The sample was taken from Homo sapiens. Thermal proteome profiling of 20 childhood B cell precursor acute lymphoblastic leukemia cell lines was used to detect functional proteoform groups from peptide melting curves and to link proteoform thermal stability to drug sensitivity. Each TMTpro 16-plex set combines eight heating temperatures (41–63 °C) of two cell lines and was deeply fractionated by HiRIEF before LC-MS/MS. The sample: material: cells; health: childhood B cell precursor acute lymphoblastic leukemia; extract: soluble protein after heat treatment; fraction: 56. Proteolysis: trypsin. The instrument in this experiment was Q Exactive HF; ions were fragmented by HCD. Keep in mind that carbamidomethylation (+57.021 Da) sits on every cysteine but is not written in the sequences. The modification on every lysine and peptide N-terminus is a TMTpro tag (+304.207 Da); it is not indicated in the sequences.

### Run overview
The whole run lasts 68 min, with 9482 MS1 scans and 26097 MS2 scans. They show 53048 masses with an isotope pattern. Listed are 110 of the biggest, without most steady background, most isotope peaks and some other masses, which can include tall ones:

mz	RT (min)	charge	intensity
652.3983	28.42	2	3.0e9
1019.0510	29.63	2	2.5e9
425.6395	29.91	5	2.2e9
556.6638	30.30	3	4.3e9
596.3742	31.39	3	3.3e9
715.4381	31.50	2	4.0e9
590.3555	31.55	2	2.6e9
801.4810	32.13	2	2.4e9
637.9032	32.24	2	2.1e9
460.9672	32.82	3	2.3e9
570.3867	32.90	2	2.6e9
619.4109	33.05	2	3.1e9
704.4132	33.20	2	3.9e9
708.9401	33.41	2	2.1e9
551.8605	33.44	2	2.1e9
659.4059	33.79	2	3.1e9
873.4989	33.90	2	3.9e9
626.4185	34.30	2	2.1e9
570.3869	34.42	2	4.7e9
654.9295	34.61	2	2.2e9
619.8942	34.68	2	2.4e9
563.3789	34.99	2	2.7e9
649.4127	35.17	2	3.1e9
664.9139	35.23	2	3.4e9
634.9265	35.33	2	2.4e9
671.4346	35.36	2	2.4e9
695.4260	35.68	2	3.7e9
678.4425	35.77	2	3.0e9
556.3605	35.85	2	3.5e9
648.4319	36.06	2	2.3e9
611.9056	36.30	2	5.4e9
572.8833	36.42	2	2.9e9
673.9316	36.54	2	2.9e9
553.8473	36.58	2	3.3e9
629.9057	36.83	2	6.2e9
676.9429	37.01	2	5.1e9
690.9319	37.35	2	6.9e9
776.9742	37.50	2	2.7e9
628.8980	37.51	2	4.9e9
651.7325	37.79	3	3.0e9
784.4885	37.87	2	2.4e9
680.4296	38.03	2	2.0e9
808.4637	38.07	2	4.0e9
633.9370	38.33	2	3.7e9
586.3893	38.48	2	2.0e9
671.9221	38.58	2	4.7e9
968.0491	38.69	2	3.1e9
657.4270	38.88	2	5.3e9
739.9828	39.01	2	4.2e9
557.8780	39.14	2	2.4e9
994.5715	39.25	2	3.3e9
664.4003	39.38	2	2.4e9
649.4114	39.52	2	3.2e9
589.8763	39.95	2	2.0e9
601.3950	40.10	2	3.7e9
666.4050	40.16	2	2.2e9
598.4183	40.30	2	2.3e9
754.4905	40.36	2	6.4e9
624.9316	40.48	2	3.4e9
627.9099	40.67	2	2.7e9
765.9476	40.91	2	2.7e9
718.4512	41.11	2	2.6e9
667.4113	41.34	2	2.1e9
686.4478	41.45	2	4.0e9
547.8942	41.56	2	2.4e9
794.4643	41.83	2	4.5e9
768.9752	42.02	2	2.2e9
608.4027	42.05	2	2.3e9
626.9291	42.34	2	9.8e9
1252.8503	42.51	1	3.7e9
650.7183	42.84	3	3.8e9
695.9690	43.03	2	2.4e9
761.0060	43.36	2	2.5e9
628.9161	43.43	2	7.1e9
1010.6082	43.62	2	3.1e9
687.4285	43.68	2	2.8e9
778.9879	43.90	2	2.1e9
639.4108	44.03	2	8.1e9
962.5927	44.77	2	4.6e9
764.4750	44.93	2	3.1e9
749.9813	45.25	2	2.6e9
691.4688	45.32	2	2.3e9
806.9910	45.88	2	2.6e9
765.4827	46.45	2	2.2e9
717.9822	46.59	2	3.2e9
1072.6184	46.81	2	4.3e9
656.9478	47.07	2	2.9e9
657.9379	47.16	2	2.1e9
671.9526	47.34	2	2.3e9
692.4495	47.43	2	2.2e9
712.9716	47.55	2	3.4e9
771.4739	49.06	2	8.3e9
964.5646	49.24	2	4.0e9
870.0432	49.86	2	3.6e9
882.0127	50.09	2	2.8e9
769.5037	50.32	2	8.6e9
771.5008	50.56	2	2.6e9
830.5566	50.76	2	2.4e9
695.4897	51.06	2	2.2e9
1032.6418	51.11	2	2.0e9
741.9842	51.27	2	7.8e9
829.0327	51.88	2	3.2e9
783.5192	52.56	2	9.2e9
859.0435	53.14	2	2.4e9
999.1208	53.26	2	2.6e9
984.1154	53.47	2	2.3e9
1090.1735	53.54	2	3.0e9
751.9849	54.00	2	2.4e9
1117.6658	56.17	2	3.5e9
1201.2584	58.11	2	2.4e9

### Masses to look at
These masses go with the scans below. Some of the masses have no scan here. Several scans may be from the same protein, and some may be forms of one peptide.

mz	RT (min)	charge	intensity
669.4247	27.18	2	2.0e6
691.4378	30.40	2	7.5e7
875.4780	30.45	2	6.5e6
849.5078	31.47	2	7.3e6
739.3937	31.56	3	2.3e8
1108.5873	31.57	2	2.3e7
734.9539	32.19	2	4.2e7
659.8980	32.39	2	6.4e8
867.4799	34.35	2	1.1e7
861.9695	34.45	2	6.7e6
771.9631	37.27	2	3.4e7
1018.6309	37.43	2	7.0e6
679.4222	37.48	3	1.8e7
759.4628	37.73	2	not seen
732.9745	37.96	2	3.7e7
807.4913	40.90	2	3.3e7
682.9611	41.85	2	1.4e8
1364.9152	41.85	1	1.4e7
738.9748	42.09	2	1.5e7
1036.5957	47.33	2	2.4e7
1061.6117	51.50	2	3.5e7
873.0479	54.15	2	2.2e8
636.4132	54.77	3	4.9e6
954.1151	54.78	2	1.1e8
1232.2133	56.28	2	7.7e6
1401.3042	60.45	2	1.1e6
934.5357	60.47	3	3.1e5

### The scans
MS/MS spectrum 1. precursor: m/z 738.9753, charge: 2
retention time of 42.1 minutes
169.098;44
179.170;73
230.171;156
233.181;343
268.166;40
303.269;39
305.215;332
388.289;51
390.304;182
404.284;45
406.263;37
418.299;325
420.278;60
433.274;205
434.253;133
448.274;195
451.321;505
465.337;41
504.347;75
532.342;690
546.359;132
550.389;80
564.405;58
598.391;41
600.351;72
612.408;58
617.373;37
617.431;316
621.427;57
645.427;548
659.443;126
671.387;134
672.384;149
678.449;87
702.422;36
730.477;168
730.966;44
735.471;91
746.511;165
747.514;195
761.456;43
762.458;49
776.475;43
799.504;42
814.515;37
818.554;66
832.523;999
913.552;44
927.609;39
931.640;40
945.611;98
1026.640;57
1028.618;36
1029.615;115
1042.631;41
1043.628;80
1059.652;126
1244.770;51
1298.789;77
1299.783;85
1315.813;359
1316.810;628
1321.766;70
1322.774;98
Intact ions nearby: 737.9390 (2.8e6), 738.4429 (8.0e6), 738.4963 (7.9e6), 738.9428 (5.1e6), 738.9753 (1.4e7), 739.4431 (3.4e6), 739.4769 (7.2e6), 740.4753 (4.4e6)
Marked peaks:
451.321	y1 +K
564.405	y2 +L
621.427	y3 +G
678.449	y4 +G
735.471	y5 +G
832.523	y6 +P
945.611	y7 +L
1059.652	y8 +N
418.299	b1 +L
532.342	b2 +N
645.427	b3 +L
799.504	b5 +PG
913.552	b7 +GG
1042.631	y8-NH3
390.304	a1
504.347	a2
617.431	a3
268.166	int. LPG
305.215	whole tag
Peptide: LNLPGGGLK
Conf.: firm

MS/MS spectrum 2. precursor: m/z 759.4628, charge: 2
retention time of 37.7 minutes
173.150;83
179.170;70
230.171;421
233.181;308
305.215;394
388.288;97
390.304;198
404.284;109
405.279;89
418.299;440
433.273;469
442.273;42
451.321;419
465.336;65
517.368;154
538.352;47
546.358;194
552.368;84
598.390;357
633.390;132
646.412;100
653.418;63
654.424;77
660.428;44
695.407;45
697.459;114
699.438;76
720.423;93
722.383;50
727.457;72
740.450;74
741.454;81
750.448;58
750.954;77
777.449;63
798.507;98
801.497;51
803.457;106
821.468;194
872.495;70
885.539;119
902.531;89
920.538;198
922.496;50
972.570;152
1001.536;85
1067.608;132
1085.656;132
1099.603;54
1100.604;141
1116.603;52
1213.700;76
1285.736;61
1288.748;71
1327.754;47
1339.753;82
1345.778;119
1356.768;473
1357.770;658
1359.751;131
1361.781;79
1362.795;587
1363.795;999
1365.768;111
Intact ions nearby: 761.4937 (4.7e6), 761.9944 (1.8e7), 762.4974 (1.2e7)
Marked peaks:
451.321	y1 +K
598.390	y2 +F
697.459	y3 +V
798.507	y4 +T
885.539	y5 +S
972.570	y6 +S
1085.656	y7 +L
433.273	b1 +Q
546.358	b2 +L
633.390	b3 +S
720.423	b4 +S
821.468	b5 +T
920.538	b6 +V
1067.608	b7 +F
803.457	b5-H2O
902.531	b6-H2O
405.279	a1
750.954	p-NH3++
305.215	whole tag
Peptide: QLSSTVFK
Conf.: firm
Likely co-fragmented peptide: VCASVTFK/2 at m/z 760.45, with y3 699.438, b4 722.383, b6 922.496, y7 1116.603

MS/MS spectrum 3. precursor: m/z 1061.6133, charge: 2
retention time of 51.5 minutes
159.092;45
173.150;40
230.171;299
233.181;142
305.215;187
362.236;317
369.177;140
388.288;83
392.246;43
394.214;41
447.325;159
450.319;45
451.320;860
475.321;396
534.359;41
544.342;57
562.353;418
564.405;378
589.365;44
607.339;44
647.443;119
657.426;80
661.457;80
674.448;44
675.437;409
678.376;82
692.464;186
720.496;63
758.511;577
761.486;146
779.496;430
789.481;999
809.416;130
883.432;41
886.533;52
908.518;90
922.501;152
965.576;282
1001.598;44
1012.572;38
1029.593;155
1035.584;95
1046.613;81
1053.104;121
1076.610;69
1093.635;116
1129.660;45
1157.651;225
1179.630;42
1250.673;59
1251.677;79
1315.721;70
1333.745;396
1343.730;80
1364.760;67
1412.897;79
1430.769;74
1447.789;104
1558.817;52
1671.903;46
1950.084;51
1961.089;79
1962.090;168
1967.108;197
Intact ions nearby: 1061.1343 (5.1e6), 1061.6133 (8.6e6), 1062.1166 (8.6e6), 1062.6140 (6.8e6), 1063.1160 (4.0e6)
Marked peaks:
451.320	y1 +K
564.405	y2 +L
692.464	y3 +Q
779.496	y4 +S
965.576	y5 +W
1093.635	y6 +Q
1333.745	y8 +PE(me)
1447.789	y9 +N
362.236	b1 +G
475.321	b2 +I
562.353	b3 +S
675.437	b4 +L
789.481	b5 +N
886.533	b6 +P
1029.593	b7 +E(me)
1157.651	b8 +Q
1343.730	b9 +W
1430.769	b10 +S
1558.817	b11 +Q
1671.903	b12 +L
674.448	y3-H2O
761.486	y4-H2O
1076.610	y6-NH3
544.342	b3-H2O
657.426	b4-H2O
1012.572	b7-NH3
447.325	a2
534.359	a3
647.443	a4
1001.598	a7
1129.660	a8
1053.104	p-NH3++
369.177	int. PE(me)Q
159.092	W immonium
305.215	whole tag
Peptide: GISLNPE(me)QWSQLK
Conf.: good

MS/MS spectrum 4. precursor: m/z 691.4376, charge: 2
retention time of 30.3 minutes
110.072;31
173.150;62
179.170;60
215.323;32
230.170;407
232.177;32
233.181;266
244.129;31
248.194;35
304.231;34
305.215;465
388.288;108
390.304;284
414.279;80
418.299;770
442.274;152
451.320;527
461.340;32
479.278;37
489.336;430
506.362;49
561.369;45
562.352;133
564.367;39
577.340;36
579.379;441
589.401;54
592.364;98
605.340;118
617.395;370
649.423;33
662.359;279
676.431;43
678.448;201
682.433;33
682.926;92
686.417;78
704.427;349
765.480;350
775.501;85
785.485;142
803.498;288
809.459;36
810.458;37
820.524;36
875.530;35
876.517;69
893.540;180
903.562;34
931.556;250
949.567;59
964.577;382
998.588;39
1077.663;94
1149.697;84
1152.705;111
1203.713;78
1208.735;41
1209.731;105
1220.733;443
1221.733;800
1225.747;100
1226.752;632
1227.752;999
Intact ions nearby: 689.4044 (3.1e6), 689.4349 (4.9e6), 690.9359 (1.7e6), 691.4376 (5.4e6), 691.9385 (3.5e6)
Marked peaks:
451.320	y1 +K
579.379	y2 +Q
678.448	y3 +V
765.480	y4 +S
893.540	y5 +Q
964.577	y6 +A
418.299	b1 +L
489.336	b2 +A
617.395	b3 +Q
704.427	b4 +S
803.498	b5 +V
931.556	b6 +Q
561.369	y2-H2O
562.352	y2-NH3
875.530	y5-H2O
876.517	y5-NH3
686.417	b4-H2O
785.485	b5-H2O
390.304	a1
461.340	a2
589.401	a3
676.431	a4
775.501	a5
903.562	a6
682.433	p-H2O++
682.926	p-NH3++
305.215	whole tag
Peptide: LAQSVQK
Conf.: firm

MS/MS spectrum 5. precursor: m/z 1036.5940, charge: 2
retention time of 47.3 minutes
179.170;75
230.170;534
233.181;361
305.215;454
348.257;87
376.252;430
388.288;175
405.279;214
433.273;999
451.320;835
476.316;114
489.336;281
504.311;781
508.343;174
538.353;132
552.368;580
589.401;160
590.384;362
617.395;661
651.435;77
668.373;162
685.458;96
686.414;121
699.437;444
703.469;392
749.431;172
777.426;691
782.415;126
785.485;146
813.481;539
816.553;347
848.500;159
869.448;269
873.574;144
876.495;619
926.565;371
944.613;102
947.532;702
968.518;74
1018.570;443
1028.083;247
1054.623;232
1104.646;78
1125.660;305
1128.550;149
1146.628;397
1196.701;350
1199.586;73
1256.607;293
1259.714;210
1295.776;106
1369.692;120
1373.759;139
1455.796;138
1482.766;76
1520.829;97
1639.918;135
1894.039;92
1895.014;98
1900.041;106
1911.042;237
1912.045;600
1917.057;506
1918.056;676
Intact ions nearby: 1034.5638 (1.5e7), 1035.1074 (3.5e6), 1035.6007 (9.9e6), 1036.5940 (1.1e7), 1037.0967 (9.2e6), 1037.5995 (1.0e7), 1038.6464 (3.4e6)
Marked peaks:
451.320	y1 +K
552.368	y2 +T
699.437	y3 +F
813.481	y4 +N
926.565	y5 +L
1054.623	y6 +Q
1125.660	y7 +A
1196.701	y8 +A
1295.776	y9 +V
1455.796	y10 +C
1639.918	y12 +AL
433.273	b1 +Q
504.311	b2 +A
617.395	b3 +L
777.426	b4 +C
876.495	b5 +V
947.532	b6 +A
1018.570	b7 +A
1146.628	b8 +Q
1259.714	b9 +L
1373.759	b10 +N
1520.829	b11 +F
405.279	a1
476.316	a2
589.401	a3
749.431	a4
848.500	a5
1028.083	p-NH3++
305.215	whole tag
Peptide: QALCVAAQLNFTK
Conf.: firm

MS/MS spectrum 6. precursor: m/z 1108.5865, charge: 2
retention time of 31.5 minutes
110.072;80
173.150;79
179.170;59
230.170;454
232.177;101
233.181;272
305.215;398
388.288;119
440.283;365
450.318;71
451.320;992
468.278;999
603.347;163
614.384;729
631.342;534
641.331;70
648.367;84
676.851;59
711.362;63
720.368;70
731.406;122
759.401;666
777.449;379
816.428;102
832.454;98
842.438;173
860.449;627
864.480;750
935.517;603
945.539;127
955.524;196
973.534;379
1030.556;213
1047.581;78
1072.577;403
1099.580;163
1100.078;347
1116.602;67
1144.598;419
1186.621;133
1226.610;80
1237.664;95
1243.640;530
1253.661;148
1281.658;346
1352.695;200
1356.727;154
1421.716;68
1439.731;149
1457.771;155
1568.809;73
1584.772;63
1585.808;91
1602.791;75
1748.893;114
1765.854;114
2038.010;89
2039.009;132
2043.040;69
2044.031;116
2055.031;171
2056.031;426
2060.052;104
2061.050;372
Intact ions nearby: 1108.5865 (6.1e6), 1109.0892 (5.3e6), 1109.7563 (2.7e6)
Marked peaks:
451.320	y1 +K
614.384	y2 +Y
777.449	y3 +Y
864.480	y4 +S
935.517	y5 +A
1072.577	y6 +H
1186.621	y7 +N
1243.640	y8 +G
1356.727	y9 +I
1457.771	y10 +T
1748.893	y12 +YQ
468.278	b1 +Y
631.342	b2 +Y
759.401	b3 +Q
860.449	b4 +T
973.534	b5 +I
1030.556	b6 +G
1144.598	b7 +N
1281.658	b8 +H
641.331	b8++
1352.695	b9 +A
676.851	b9++
1439.731	b10 +S
720.368	b10++
1602.791	b11 +Y
1765.854	b12 +Y
1226.610	y8-NH3
1568.809	y11-NH3
842.438	b4-H2O
955.524	b5-H2O
1421.716	b10-H2O
711.362	b10-H2O++
1584.772	b11-H2O
440.283	a1
603.347	a2
731.406	a3
832.454	a4
945.539	a5
1116.602	a7
1253.661	a8
1099.580	p-H2O++
1100.078	p-NH3++
110.072	H immonium
305.215	whole tag
Peptide: YYQTIGNHASYYK
Conf.: firm

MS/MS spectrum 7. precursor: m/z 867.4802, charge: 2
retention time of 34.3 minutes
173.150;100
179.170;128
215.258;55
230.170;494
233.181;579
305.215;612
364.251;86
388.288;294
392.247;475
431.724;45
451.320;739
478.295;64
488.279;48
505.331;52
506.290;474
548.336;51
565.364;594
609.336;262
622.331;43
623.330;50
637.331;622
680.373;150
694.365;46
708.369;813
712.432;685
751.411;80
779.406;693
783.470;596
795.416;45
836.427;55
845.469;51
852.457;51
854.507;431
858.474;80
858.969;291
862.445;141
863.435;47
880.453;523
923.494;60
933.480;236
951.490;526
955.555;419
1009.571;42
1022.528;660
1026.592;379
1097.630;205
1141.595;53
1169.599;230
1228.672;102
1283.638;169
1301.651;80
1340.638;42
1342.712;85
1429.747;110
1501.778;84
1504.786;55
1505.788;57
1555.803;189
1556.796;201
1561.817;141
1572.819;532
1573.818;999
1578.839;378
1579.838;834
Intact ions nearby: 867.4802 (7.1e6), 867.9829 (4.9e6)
Marked peaks:
451.320	y1 +K
565.364	y2 +N
712.432	y3 +F
783.470	y4 +A
854.507	y5 +A
955.555	y6 +T
1026.592	y7 +A
1097.630	y8 +A
1228.672	y9 +M
1342.712	y10 +N
392.247	b1 +S
506.290	b2 +N
637.331	b3 +M
708.369	b4 +A
779.406	b5 +A
880.453	b6 +T
951.490	b7 +A
1022.528	b8 +A
1169.599	b9 +F
1283.638	b10 +N
548.336	y2-NH3
1009.571	y7-NH3
488.279	b2-H2O
862.445	b6-H2O
863.435	b6-NH3
933.480	b7-H2O
364.251	a1
478.295	a2
609.336	a3
680.373	a4
751.411	a5
852.457	a6
923.494	a7
1141.595	a9
858.474	p-H2O++
858.969	p-NH3++
305.215	whole tag
Peptide: SNMAATAAFNK
Conf.: firm

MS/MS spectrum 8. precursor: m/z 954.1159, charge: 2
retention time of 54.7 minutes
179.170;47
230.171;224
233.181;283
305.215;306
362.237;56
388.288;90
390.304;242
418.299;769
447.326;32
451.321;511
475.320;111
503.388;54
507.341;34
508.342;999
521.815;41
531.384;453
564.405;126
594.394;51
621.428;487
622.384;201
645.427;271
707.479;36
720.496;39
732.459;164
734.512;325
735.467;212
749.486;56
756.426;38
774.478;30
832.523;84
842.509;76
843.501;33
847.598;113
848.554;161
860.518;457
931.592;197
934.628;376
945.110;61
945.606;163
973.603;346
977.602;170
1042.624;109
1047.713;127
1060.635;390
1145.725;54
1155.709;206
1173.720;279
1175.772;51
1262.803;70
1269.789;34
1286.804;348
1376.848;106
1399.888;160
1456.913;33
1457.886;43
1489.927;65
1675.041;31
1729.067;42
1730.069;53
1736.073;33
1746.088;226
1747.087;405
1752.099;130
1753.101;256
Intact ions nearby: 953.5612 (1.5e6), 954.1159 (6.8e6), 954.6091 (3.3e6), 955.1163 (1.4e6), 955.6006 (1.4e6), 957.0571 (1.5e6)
Marked peaks:
451.321	y1 +K
508.342	y2 +G
621.428	y3 +I
734.512	y4 +L
847.598	y5 +L
934.628	y6 +S
1047.713	y7 +I
1175.772	y8 +Q
1262.803	y9 +S
1376.848	y10 +N
1489.927	y11 +I
418.299	b1 +L
531.384	b2 +I
645.427	b3 +N
732.459	b4 +S
860.518	b5 +Q
973.603	b6 +I
1060.635	b7 +S
1173.720	b8 +L
1286.804	b9 +L
1399.888	b10 +I
1456.913	b11 +G
842.509	b5-H2O
1042.624	b7-H2O
1155.709	b8-H2O
390.304	a1
503.388	a2
832.523	a5
1145.725	a8
945.110	p-H2O++
945.606	p-NH3++
305.215	whole tag
Peptide: LINSQISLLIGK
Conf.: firm

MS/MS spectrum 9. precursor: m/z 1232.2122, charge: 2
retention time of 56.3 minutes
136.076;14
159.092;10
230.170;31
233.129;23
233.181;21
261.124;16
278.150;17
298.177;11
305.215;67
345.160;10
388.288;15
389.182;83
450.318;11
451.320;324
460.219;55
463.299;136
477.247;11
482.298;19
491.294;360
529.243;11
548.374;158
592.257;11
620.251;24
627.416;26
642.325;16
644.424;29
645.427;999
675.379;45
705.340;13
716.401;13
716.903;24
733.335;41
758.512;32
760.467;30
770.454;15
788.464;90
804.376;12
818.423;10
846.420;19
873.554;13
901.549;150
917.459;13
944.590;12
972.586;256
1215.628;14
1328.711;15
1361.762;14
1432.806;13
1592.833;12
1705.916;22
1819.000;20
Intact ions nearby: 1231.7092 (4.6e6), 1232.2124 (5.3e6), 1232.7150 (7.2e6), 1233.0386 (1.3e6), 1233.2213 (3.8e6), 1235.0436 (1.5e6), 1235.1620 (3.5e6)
Marked peaks:
451.320	y1 +K
548.374	y2 +P
645.427	y3 +P
758.512	y4 +I
491.294	b1 +W
675.379	b3 +PS
788.464	b4 +L
901.549	b5 +L
972.586	b6 +A
627.416	y3-H2O
770.454	b4-H2O
463.299	a1
760.467	a4
873.554	a5
944.590	a6
233.129	int. PY-CO
261.124	int. PY
298.177	int. PSL
345.160	int. ACL
389.182	int. PYQ
460.219	int. APYQ
482.298	int. PSLLA
620.251	int. PYQAC
733.335	int. PYQACL
136.076	Y immonium
159.092	W immonium
305.215	whole tag
Peptide: WPSLLAPYQACLIPPK selected as M+1
Conf.: tentative
Other contenders: WPSLLAPYQ(deam)ACLIPPK - tentative
Either deamidation, or the instrument picked a heavier isotope.

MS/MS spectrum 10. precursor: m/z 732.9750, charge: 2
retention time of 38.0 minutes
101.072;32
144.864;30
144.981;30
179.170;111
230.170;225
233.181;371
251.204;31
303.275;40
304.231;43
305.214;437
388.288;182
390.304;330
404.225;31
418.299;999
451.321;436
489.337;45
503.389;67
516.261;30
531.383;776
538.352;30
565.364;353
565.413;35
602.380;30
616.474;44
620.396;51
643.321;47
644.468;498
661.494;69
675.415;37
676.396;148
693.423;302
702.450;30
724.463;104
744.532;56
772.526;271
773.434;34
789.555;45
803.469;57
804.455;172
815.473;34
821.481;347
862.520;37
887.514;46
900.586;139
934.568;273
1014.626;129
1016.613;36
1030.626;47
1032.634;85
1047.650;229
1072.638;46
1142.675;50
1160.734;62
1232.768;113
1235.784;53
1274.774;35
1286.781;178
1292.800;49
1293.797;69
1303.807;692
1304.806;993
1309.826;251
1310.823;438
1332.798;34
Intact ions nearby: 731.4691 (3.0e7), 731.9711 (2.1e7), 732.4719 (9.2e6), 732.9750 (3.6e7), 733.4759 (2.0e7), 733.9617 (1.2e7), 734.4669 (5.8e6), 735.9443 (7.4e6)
Marked peaks:
451.321	y1 +K
565.364	y2 +N
693.423	y3 +Q
821.481	y4 +Q
934.568	y5 +L
1047.650	y6 +L
418.299	b1 +L
531.383	b2 +L
644.468	b3 +L
772.526	b4 +Q
900.586	b5 +Q
1014.626	b6 +N
675.415	y3-H2O
676.396	y3-NH3
803.469	y4-H2O
804.455	y4-NH3
1030.626	y6-NH3
390.304	a1
503.389	a2
616.474	a3
744.532	a4
724.463	p-NH3++
101.072	Q immonium
305.214	whole tag
Peptide: LLLQQNK
Conf.: good
Other contenders: LLIQQNK - speculative
Leucine and isoleucine cannot be told apart here.

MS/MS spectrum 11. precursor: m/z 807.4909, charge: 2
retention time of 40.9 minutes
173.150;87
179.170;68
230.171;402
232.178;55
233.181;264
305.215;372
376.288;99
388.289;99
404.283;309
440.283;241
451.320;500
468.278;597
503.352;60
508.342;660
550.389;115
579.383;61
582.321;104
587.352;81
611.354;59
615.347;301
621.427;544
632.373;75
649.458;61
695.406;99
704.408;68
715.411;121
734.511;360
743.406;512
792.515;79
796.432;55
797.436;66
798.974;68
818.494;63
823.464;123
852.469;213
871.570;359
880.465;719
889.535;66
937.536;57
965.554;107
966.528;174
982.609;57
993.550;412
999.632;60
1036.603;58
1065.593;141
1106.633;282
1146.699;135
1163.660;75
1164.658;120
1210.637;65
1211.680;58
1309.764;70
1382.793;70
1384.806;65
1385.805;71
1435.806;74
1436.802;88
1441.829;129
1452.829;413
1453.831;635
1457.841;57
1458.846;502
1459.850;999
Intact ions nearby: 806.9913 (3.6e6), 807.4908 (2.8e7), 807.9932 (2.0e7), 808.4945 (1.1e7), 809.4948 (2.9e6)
Marked peaks:
451.320	y1 +K
508.342	y2 +G
621.427	y3 +L
734.511	y4 +L
871.570	y5 +H
999.632	y6 +Q
1146.699	y7 +F
468.278	b1 +Y
615.347	b2 +F
743.406	b3 +Q
880.465	b4 +H
993.550	b5 +L
1106.633	b6 +L
1163.660	b7 +G
982.609	y6-NH3
440.283	a1
587.352	a2
715.411	a3
852.469	a4
965.554	a5
798.974	p-NH3++
305.215	whole tag
Peptide: YFQHLLGK
Conf.: firm

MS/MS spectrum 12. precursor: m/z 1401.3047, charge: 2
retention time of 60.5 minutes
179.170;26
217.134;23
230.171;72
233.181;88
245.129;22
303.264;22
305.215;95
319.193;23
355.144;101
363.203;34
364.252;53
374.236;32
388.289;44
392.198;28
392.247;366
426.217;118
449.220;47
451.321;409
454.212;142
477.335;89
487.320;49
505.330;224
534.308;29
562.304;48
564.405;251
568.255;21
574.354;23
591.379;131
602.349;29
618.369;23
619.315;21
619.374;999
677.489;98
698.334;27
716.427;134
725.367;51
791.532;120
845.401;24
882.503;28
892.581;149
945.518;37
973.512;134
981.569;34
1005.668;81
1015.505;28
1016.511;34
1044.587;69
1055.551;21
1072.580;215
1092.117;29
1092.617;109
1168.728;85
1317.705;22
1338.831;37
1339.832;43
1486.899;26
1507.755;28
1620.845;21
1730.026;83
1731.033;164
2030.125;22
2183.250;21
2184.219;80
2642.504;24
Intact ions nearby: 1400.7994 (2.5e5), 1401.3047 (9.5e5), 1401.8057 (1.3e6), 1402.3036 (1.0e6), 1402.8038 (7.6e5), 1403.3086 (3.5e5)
Marked peaks:
451.321	y1 +K
564.405	y2 +L
677.489	y3 +I
791.532	y4 +N
892.581	y5 +T
1005.668	y6 +L
1168.728	y7 +Y
1338.831	y9 +GI
1730.026	y12 +PFF
1092.117	y16++
392.247	b1 +S
505.330	b2 +I
619.374	b3 +N
716.427	b4 +P
973.512	b6 +PC
1072.580	b7 +V
487.320	b2-H2O
602.349	b3-NH3
1055.551	b7-NH3
364.252	a1
477.335	a2
591.379	a3
945.518	a6
1044.587	a7
217.134	int. PF-CO
245.129	int. PF
355.144	int. PPC
392.198	int. PFF
449.220	int. PFFG
454.212	int. PPCV
562.304	int. PFFGI
698.334	int. PPCVPF
725.367	int. PFFGIY
305.215	whole tag
1339.832	y9 13C
1731.033	y12 13C
Peptide: SINPPCVPFFGIYLTNILK
Conf.: firm

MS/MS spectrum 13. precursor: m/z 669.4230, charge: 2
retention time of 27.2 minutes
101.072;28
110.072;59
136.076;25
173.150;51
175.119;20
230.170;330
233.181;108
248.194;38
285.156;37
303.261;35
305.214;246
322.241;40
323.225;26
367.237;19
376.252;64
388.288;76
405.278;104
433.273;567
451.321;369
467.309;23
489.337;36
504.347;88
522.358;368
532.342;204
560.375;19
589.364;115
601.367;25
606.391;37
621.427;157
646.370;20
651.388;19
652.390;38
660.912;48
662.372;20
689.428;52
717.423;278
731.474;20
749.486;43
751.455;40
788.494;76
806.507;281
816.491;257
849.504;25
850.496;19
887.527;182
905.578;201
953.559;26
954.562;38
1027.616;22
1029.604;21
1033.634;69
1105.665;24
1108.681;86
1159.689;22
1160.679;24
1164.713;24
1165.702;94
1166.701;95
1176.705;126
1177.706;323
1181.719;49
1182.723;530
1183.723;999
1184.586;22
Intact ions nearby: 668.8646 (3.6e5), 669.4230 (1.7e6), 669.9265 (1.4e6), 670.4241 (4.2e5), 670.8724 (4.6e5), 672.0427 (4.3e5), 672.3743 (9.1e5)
Marked peaks:
451.321	y1 +K
522.358	y2 +A
621.427	y3 +V
749.486	y4 +Q
806.507	y5 +G
905.578	y6 +V
433.273	b1 +Q
532.342	b2 +V
589.364	b3 +G
717.423	b4 +Q
816.491	b5 +V
887.527	b6 +A
731.474	y4-H2O
405.278	a1
504.347	a2
689.428	a4
788.494	a5
660.912	p-NH3++
285.156	int. VGQ
101.072	Q immonium
305.214	whole tag
Peptide: QVGQVAK
Conf.: firm

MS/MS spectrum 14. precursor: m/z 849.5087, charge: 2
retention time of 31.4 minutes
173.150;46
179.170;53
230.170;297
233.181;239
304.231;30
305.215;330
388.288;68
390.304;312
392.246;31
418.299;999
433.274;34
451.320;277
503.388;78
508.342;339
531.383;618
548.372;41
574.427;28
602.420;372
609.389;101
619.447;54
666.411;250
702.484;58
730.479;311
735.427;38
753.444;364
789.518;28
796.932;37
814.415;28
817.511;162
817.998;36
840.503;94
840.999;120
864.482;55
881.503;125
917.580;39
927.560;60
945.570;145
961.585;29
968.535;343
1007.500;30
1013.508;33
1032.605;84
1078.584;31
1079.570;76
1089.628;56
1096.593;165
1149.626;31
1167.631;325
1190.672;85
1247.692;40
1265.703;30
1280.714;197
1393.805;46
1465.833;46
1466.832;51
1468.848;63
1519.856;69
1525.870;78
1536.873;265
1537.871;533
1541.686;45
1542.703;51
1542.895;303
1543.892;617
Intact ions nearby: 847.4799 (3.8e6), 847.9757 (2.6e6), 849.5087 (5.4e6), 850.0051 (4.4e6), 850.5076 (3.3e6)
Marked peaks:
451.320	y1 +K
508.342	y2 +G
609.389	y3 +T
666.411	y4 +G
753.444	y5 +S
881.503	y6 +Q
968.535	y7 +S
1096.593	y8 +Q
1167.631	y9 +A
1280.714	y10 +I
418.299	b1 +L
531.383	b2 +I
602.420	b3 +A
730.479	b4 +Q
817.511	b5 +S
945.570	b6 +Q
1032.605	b7 +S
1089.628	b8 +G
1190.672	b9 +T
1247.692	b10 +G
735.427	y5-H2O
864.482	y6-NH3
1078.584	y8-H2O
1079.570	y8-NH3
1149.626	y9-H2O
927.560	b6-H2O
390.304	a1
503.388	a2
574.427	a3
702.484	a4
789.518	a5
917.580	a6
840.503	p-H2O++
840.999	p-NH3++
305.215	whole tag
Peptide: LIAQSQSGTGK
Conf.: firm

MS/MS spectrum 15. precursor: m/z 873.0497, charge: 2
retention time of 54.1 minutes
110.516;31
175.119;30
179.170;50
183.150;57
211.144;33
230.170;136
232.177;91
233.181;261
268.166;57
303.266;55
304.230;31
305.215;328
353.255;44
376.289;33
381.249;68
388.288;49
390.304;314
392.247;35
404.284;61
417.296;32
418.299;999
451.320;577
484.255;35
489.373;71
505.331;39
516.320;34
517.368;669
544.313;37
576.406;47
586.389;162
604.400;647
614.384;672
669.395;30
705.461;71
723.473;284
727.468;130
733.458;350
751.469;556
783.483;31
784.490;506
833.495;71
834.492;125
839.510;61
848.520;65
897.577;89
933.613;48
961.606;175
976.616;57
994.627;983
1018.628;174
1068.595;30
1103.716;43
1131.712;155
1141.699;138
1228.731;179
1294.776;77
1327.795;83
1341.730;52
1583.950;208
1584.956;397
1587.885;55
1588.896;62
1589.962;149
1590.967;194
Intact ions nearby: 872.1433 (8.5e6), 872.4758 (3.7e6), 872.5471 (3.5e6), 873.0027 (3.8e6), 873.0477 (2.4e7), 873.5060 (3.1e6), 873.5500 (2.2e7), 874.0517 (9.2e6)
Marked peaks:
451.320	y1 +K
614.384	y2 +Y
727.468	y3 +I
784.490	y4 +G
897.577	y5 +I
994.627	y6 +P
1141.699	y7 +F
1228.731	y8 +S
1327.795	y9 +V
418.299	b1 +L
517.368	b2 +V
604.400	b3 +S
751.469	b4 +F
848.520	b5 +P
961.606	b6 +I
1018.628	b7 +G
1131.712	b8 +I
1294.776	b9 +Y
586.389	b3-H2O
733.458	b4-H2O
390.304	a1
489.373	a2
576.406	a3
723.473	a4
933.613	a6
1103.716	a8
183.150	int. PI-CO
211.144	int. PI
268.166	int. PIG
381.249	int. PIGI
544.313	int. PIGIY
305.215	whole tag
Peptide: LVSFPIGIYK
Conf.: firm

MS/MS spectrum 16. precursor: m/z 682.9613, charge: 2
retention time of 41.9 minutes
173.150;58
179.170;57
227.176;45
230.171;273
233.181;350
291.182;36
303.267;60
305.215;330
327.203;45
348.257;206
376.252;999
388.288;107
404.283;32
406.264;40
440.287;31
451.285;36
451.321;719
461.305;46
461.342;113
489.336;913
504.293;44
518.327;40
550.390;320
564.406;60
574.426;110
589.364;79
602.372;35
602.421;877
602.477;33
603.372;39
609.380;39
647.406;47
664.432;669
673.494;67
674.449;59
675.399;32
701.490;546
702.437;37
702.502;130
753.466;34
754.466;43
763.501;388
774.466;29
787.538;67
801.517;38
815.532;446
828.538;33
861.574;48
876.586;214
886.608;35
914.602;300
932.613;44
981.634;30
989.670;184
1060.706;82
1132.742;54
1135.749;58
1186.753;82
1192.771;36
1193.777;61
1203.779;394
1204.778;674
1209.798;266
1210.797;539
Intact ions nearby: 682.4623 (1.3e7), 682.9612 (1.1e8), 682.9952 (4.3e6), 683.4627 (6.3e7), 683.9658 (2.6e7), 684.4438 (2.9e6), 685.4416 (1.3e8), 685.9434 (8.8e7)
Marked peaks:
451.321	y1 +K
550.390	y2 +V
664.432	y3 +N
763.501	y4 +V
876.586	y5 +L
989.670	y6 +L
376.252	b1 +A
489.336	b2 +L
602.421	b3 +L
701.490	b4 +V
815.532	b5 +N
914.602	b6 +V
647.406	y3-NH3
348.257	a1
461.342	a2
574.426	a3
673.494	a4
787.538	a5
886.608	a6
674.449	p-NH3++
227.176	int. LL
327.203	int. LVN
440.287	int. LLVN
305.215	whole tag
Peptide: ALLVNVK
Conf.: firm

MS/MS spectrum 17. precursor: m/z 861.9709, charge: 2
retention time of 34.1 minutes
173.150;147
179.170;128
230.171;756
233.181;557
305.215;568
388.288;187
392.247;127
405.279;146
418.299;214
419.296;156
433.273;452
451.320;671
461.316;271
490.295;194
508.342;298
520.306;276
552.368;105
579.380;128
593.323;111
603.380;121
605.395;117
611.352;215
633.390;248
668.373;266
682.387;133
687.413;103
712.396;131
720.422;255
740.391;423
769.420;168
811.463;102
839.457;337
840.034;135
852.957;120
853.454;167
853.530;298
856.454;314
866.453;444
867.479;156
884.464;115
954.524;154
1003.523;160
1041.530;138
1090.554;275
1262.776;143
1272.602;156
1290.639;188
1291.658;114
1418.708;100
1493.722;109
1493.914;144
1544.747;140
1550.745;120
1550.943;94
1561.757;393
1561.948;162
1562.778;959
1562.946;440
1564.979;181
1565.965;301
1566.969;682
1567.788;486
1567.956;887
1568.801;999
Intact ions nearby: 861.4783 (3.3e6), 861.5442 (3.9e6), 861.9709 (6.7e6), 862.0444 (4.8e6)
Marked peaks:
451.320	y1 +K
508.342	y2 +G
668.373	y3 +C
769.420	y4 +T
856.454	y5 +S
1003.523	y6 +F
1090.554	y7 +S
433.273	b1 +Q
520.306	b2 +S
633.390	b3 +L
720.422	b4 +S
954.524	b6 +FS
593.323	y8-H2O++
405.279	a1
605.395	a3
853.454	p-NH3++
305.215	whole tag
Peptide: QSLSFSTCGK
Conf.: firm

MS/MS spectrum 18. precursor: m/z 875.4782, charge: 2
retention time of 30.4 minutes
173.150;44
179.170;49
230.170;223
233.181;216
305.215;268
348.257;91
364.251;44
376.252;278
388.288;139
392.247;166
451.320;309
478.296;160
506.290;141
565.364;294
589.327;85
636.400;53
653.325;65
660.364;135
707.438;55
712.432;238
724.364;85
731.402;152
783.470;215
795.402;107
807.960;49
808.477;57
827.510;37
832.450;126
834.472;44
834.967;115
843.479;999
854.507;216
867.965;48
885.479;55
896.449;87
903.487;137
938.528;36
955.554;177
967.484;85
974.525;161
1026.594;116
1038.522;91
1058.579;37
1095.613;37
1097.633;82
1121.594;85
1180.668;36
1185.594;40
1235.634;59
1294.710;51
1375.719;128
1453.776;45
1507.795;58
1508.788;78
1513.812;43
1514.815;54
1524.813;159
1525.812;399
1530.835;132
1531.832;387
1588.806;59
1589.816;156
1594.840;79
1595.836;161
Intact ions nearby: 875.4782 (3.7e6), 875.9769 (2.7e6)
Against scan 7, the neutral mass is about 16.00 Da heavier. The peaks in common include that scan's y1, y2, y3, y4, y5, y6, y7 and y8. Moved by the same mass: that scan's b3 to 653.325, b4 to 724.364, b5 to 795.402, b6 to 896.449, b7 to 967.484.
Marked peaks:
451.320	y1 +K
565.364	y2 +N
712.432	y3 +F
783.470	y4 +A
854.507	y5 +A
955.554	y6 +T
1026.594	y7 +A
1097.633	y8 +A
392.247	b1 +S
506.290	b2 +N
653.325	b3 +M(ox)
724.364	b4 +A
795.402	b5 +A
896.449	b6 +T
967.484	b7 +A
1038.522	b8 +A
1185.594	b9 +F
938.528	y6-NH3
1180.668	y9-CH4SO
1294.710	y10-CH4SO
589.327	b3-CH4SO
660.364	b4-CH4SO
731.402	b5-CH4SO
832.450	b6-CH4SO
903.487	b7-CH4SO
974.525	b8-CH4SO
1121.594	b9-CH4SO
1235.634	b10-CH4SO
364.251	a1
478.296	a2
843.479	p-CH4SO++
305.215	whole tag
Peptide: SNM(ox)AATAAFNK
Conf.: firm

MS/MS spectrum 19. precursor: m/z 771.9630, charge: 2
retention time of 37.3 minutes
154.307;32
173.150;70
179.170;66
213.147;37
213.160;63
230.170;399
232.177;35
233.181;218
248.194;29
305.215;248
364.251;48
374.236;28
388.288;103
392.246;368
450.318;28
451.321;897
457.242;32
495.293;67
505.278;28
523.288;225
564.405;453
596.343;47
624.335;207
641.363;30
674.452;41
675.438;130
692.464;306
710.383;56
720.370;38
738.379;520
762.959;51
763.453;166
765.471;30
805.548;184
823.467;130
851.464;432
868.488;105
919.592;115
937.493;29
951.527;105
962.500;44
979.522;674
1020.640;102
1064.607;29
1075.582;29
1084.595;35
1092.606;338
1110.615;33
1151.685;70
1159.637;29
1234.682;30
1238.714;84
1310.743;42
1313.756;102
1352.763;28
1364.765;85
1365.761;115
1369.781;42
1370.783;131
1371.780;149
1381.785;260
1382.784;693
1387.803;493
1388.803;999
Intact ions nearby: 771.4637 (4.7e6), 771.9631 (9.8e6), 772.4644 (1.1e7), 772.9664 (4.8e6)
Marked peaks:
451.321	y1 +K
564.405	y2 +I
692.464	y3 +Q
805.548	y4 +L
919.592	y5 +N
1020.640	y6 +T
1151.685	y7 +M
392.246	b1 +S
523.288	b2 +M
624.335	b3 +T
738.379	b4 +N
851.464	b5 +L
979.522	b6 +Q
1092.606	b7 +I
674.452	y3-H2O
675.438	y3-NH3
505.278	b2-H2O
720.370	b4-H2O
962.500	b6-NH3
1075.582	b7-NH3
364.251	a1
495.293	a2
596.343	a3
710.383	a4
823.467	a5
951.527	a6
1064.607	a7
762.959	p-H2O++
763.453	p-NH3++
457.242	int. TNLQ
305.215	whole tag
Peptide: SMTNLQIK
Conf.: firm

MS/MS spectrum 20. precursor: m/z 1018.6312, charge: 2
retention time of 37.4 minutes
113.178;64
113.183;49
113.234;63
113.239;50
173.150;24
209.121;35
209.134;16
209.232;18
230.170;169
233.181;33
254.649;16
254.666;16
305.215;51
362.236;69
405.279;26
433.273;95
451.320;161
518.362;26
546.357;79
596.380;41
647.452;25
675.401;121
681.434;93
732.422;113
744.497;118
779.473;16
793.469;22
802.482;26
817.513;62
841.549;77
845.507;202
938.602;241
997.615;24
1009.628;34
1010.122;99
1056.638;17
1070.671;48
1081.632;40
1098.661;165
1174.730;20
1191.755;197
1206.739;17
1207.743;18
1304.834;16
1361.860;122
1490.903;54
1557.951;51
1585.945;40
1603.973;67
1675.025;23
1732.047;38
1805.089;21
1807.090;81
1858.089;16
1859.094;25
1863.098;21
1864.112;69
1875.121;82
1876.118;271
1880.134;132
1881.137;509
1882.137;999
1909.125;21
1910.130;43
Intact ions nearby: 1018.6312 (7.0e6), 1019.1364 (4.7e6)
Marked peaks:
451.320	y1 +K
744.497	y4 +PPV
841.549	y5 +P
938.602	y6 +P
1191.755	y8 +PR
596.380	y8++
1304.834	y9 +L
1361.860	y10 +G
681.434	y10++
1490.903	y11 +E
1675.025	y13 +AL
362.236	b1 +G
433.273	b2 +A
546.357	b3 +L
675.401	b4 +E
732.422	b5 +G
845.507	b6 +L
1098.661	b8 +PR
1585.945	b13
793.469	b13++
1174.730	y8-NH3
1081.632	b8-NH3
405.279	a2
518.362	a3
817.513	a6
1070.671	a8
1557.951	a13
1009.628	p-H2O++
1010.122	p-NH3++
305.215	whole tag
Peptide: GALEGLPRPPPPVK
Conf.: firm

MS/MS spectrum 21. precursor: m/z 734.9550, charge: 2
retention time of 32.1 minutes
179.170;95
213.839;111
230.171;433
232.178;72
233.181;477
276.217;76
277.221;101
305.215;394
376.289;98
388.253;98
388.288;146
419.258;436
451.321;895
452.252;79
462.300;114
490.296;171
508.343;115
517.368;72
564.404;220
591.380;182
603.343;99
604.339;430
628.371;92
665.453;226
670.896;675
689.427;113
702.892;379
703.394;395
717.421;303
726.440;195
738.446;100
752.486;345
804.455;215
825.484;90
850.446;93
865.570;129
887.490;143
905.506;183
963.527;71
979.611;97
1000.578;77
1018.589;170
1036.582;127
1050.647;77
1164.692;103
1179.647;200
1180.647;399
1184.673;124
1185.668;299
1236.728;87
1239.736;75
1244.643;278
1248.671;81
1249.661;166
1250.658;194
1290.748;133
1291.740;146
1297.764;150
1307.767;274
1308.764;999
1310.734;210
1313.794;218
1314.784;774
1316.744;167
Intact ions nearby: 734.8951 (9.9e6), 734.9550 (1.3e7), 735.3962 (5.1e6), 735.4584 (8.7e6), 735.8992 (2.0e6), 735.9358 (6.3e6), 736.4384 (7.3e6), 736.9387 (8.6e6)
Marked peaks:
451.321	y1 +K
564.404	y2 +I
665.453	y3 +T
752.486	y4 +S
865.570	y5 +L
979.611	y6 +N
1050.647	y7 +A
419.258	b1 +N
490.296	b2 +A
604.339	b3 +N
717.421	b4 +L
804.455	b5 +S
905.506	b6 +T
1018.589	b7 +I
887.490	b6-H2O
1000.578	b7-H2O
462.300	a2
689.427	a4
726.440	p-NH3++
305.215	whole tag
Peptide: NANLSTIK
Conf.: firm

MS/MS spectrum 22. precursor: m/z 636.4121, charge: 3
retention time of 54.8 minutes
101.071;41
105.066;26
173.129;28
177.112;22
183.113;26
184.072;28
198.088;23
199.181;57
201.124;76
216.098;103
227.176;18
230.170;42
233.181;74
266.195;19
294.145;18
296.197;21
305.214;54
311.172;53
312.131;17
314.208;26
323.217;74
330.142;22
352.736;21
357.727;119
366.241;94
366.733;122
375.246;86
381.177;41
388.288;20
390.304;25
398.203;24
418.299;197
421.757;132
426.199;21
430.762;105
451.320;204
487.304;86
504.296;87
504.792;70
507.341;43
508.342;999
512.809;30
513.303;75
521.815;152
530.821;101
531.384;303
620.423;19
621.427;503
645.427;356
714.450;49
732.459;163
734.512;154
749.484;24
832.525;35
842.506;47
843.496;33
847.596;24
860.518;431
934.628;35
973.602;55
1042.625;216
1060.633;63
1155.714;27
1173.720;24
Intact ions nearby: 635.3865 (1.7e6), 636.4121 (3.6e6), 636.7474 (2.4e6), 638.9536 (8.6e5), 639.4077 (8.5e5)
Same neutral mass as scan 8, in a different charge state and at about the same time. Recurring here: that scan's b7, b8, y1, y2, y3, y4, y5 and y6.
Marked peaks:
451.320	y1 +K
508.342	y2 +G
621.427	y3 +I
734.512	y4 +L
847.596	y5 +L
934.628	y6 +S
418.299	b1 +L
531.384	b2 +I
645.427	b3 +N
732.459	b4 +S
860.518	b5 +Q
973.602	b6 +I
1060.633	b7 +S
1173.720	b8 +L
714.450	b4-H2O
842.506	b5-H2O
843.496	b5-NH3
1042.625	b7-H2O
1155.714	b8-H2O
390.304	a1
832.525	a5
173.129	int. IS-CO
183.113	int. IS-H2O
198.088	int. SQ-H2O
199.181	int. LL-CO
201.124	int. IS
216.098	int. SQ
227.176	int. LL
296.197	int. ISL-H2O
312.131	int. NSQ-H2O
314.208	int. ISL
330.142	int. NSQ
101.071	Q immonium
305.214	whole tag
Peptide: LINSQISLLIGK
Conf.: firm

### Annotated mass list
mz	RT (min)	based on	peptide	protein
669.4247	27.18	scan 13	QVGQVAK	NUDCD1
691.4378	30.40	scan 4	LAQSVQK	HYOU1
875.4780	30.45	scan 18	SNM(ox)AATAAFNK	PIK3CD
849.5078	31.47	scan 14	LIAQSQSGTGK	DDX19A (or a close relative)
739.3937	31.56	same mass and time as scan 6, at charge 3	YYQTIGNHASYYK	PSMD13
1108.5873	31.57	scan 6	YYQTIGNHASYYK	PSMD13
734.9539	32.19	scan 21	NANLSTIK	PIK3CD
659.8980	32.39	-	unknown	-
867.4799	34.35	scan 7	SNMAATAAFNK	PIK3CD
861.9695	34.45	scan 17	QSLSFSTCGK	ELP1
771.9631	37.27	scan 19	SMTNLQIK	DDX19A
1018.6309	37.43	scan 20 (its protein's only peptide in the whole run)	GALEGLPRPPPPVK	PM20D2 (rests on one peptide)
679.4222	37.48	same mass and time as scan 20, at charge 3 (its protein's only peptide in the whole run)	GALEGLPRPPPPVK	PM20D2 (rests on one peptide)
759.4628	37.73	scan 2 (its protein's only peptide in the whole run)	QLSSTVFK	FANCD2 (rests on one peptide)
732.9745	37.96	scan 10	LLLQQNK	ARHGEF18 (or a close relative)
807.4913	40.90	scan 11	YFQHLLGK	HYOU1
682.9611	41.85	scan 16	ALLVNVK	PIK3CD
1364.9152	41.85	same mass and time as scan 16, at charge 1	ALLVNVK	PIK3CD
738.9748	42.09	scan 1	LNLPGGGLK	ARHGEF18
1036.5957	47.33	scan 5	QALCVAAQLNFTK	ELP1
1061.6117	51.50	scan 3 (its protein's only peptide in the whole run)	GISLNPE(me)QWSQLK	SUB1 (rests on one peptide)
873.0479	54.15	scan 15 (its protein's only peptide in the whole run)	LVSFPIGIYK	LRRC20 (rests on one peptide)
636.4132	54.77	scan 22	LINSQISLLIGK	PIK3CD
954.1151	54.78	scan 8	LINSQISLLIGK	PIK3CD
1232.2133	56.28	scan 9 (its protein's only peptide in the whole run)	WPSLLAPYQACLIPPK selected as M+1 (uncertain)	PARS2 (rests on one peptide)
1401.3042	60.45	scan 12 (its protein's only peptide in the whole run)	SINPPCVPFFGIYLTNILK	SOS1 (or a close relative) (rests on one peptide)
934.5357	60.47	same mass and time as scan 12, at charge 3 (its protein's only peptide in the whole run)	SINPPCVPFFGIYLTNILK	SOS1 (or a close relative) (rests on one peptide)

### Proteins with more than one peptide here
- Scans 1 and 10: 2 peptides of Rho guanine nucleotide exchange factor 18 (ARHGEF18, Q6ZSZ5). These scans cover residues 115-123 and 566-572 of its 1361 residues. 1 of the peptides could also come from a close relative.
- Scans 4 and 11: 2 peptides of Hypoxia up-regulated protein 1 (HYOU1, Q9Y4L1). These scans cover residues 99-106 and 716-722 of its 999 residues.
- Scans 5 and 17: 2 peptides of Elongator complex protein 1 (ELP1, O95163). These scans cover residues 334-343 and 1030-1042 of its 1332 residues.
- Scans 7, 8, 16, 18, 21 and 22: 4 peptides of Phosphatidylinositol 4,5-bisphosphate 3-kinase catalytic subunit delta isoform (PIK3CD, O00329). These scans cover residues 39-46, 112-123, 189-195 and 842-852 of its 1044 residues.
- Scans 14 and 19: 2 peptides of ATP-dependent RNA helicase DDX19A (DDX19A, Q9NUU7). These scans cover residues 19-26 and 133-143 of its 478 residues. 1 of the peptides could also come from a close relative.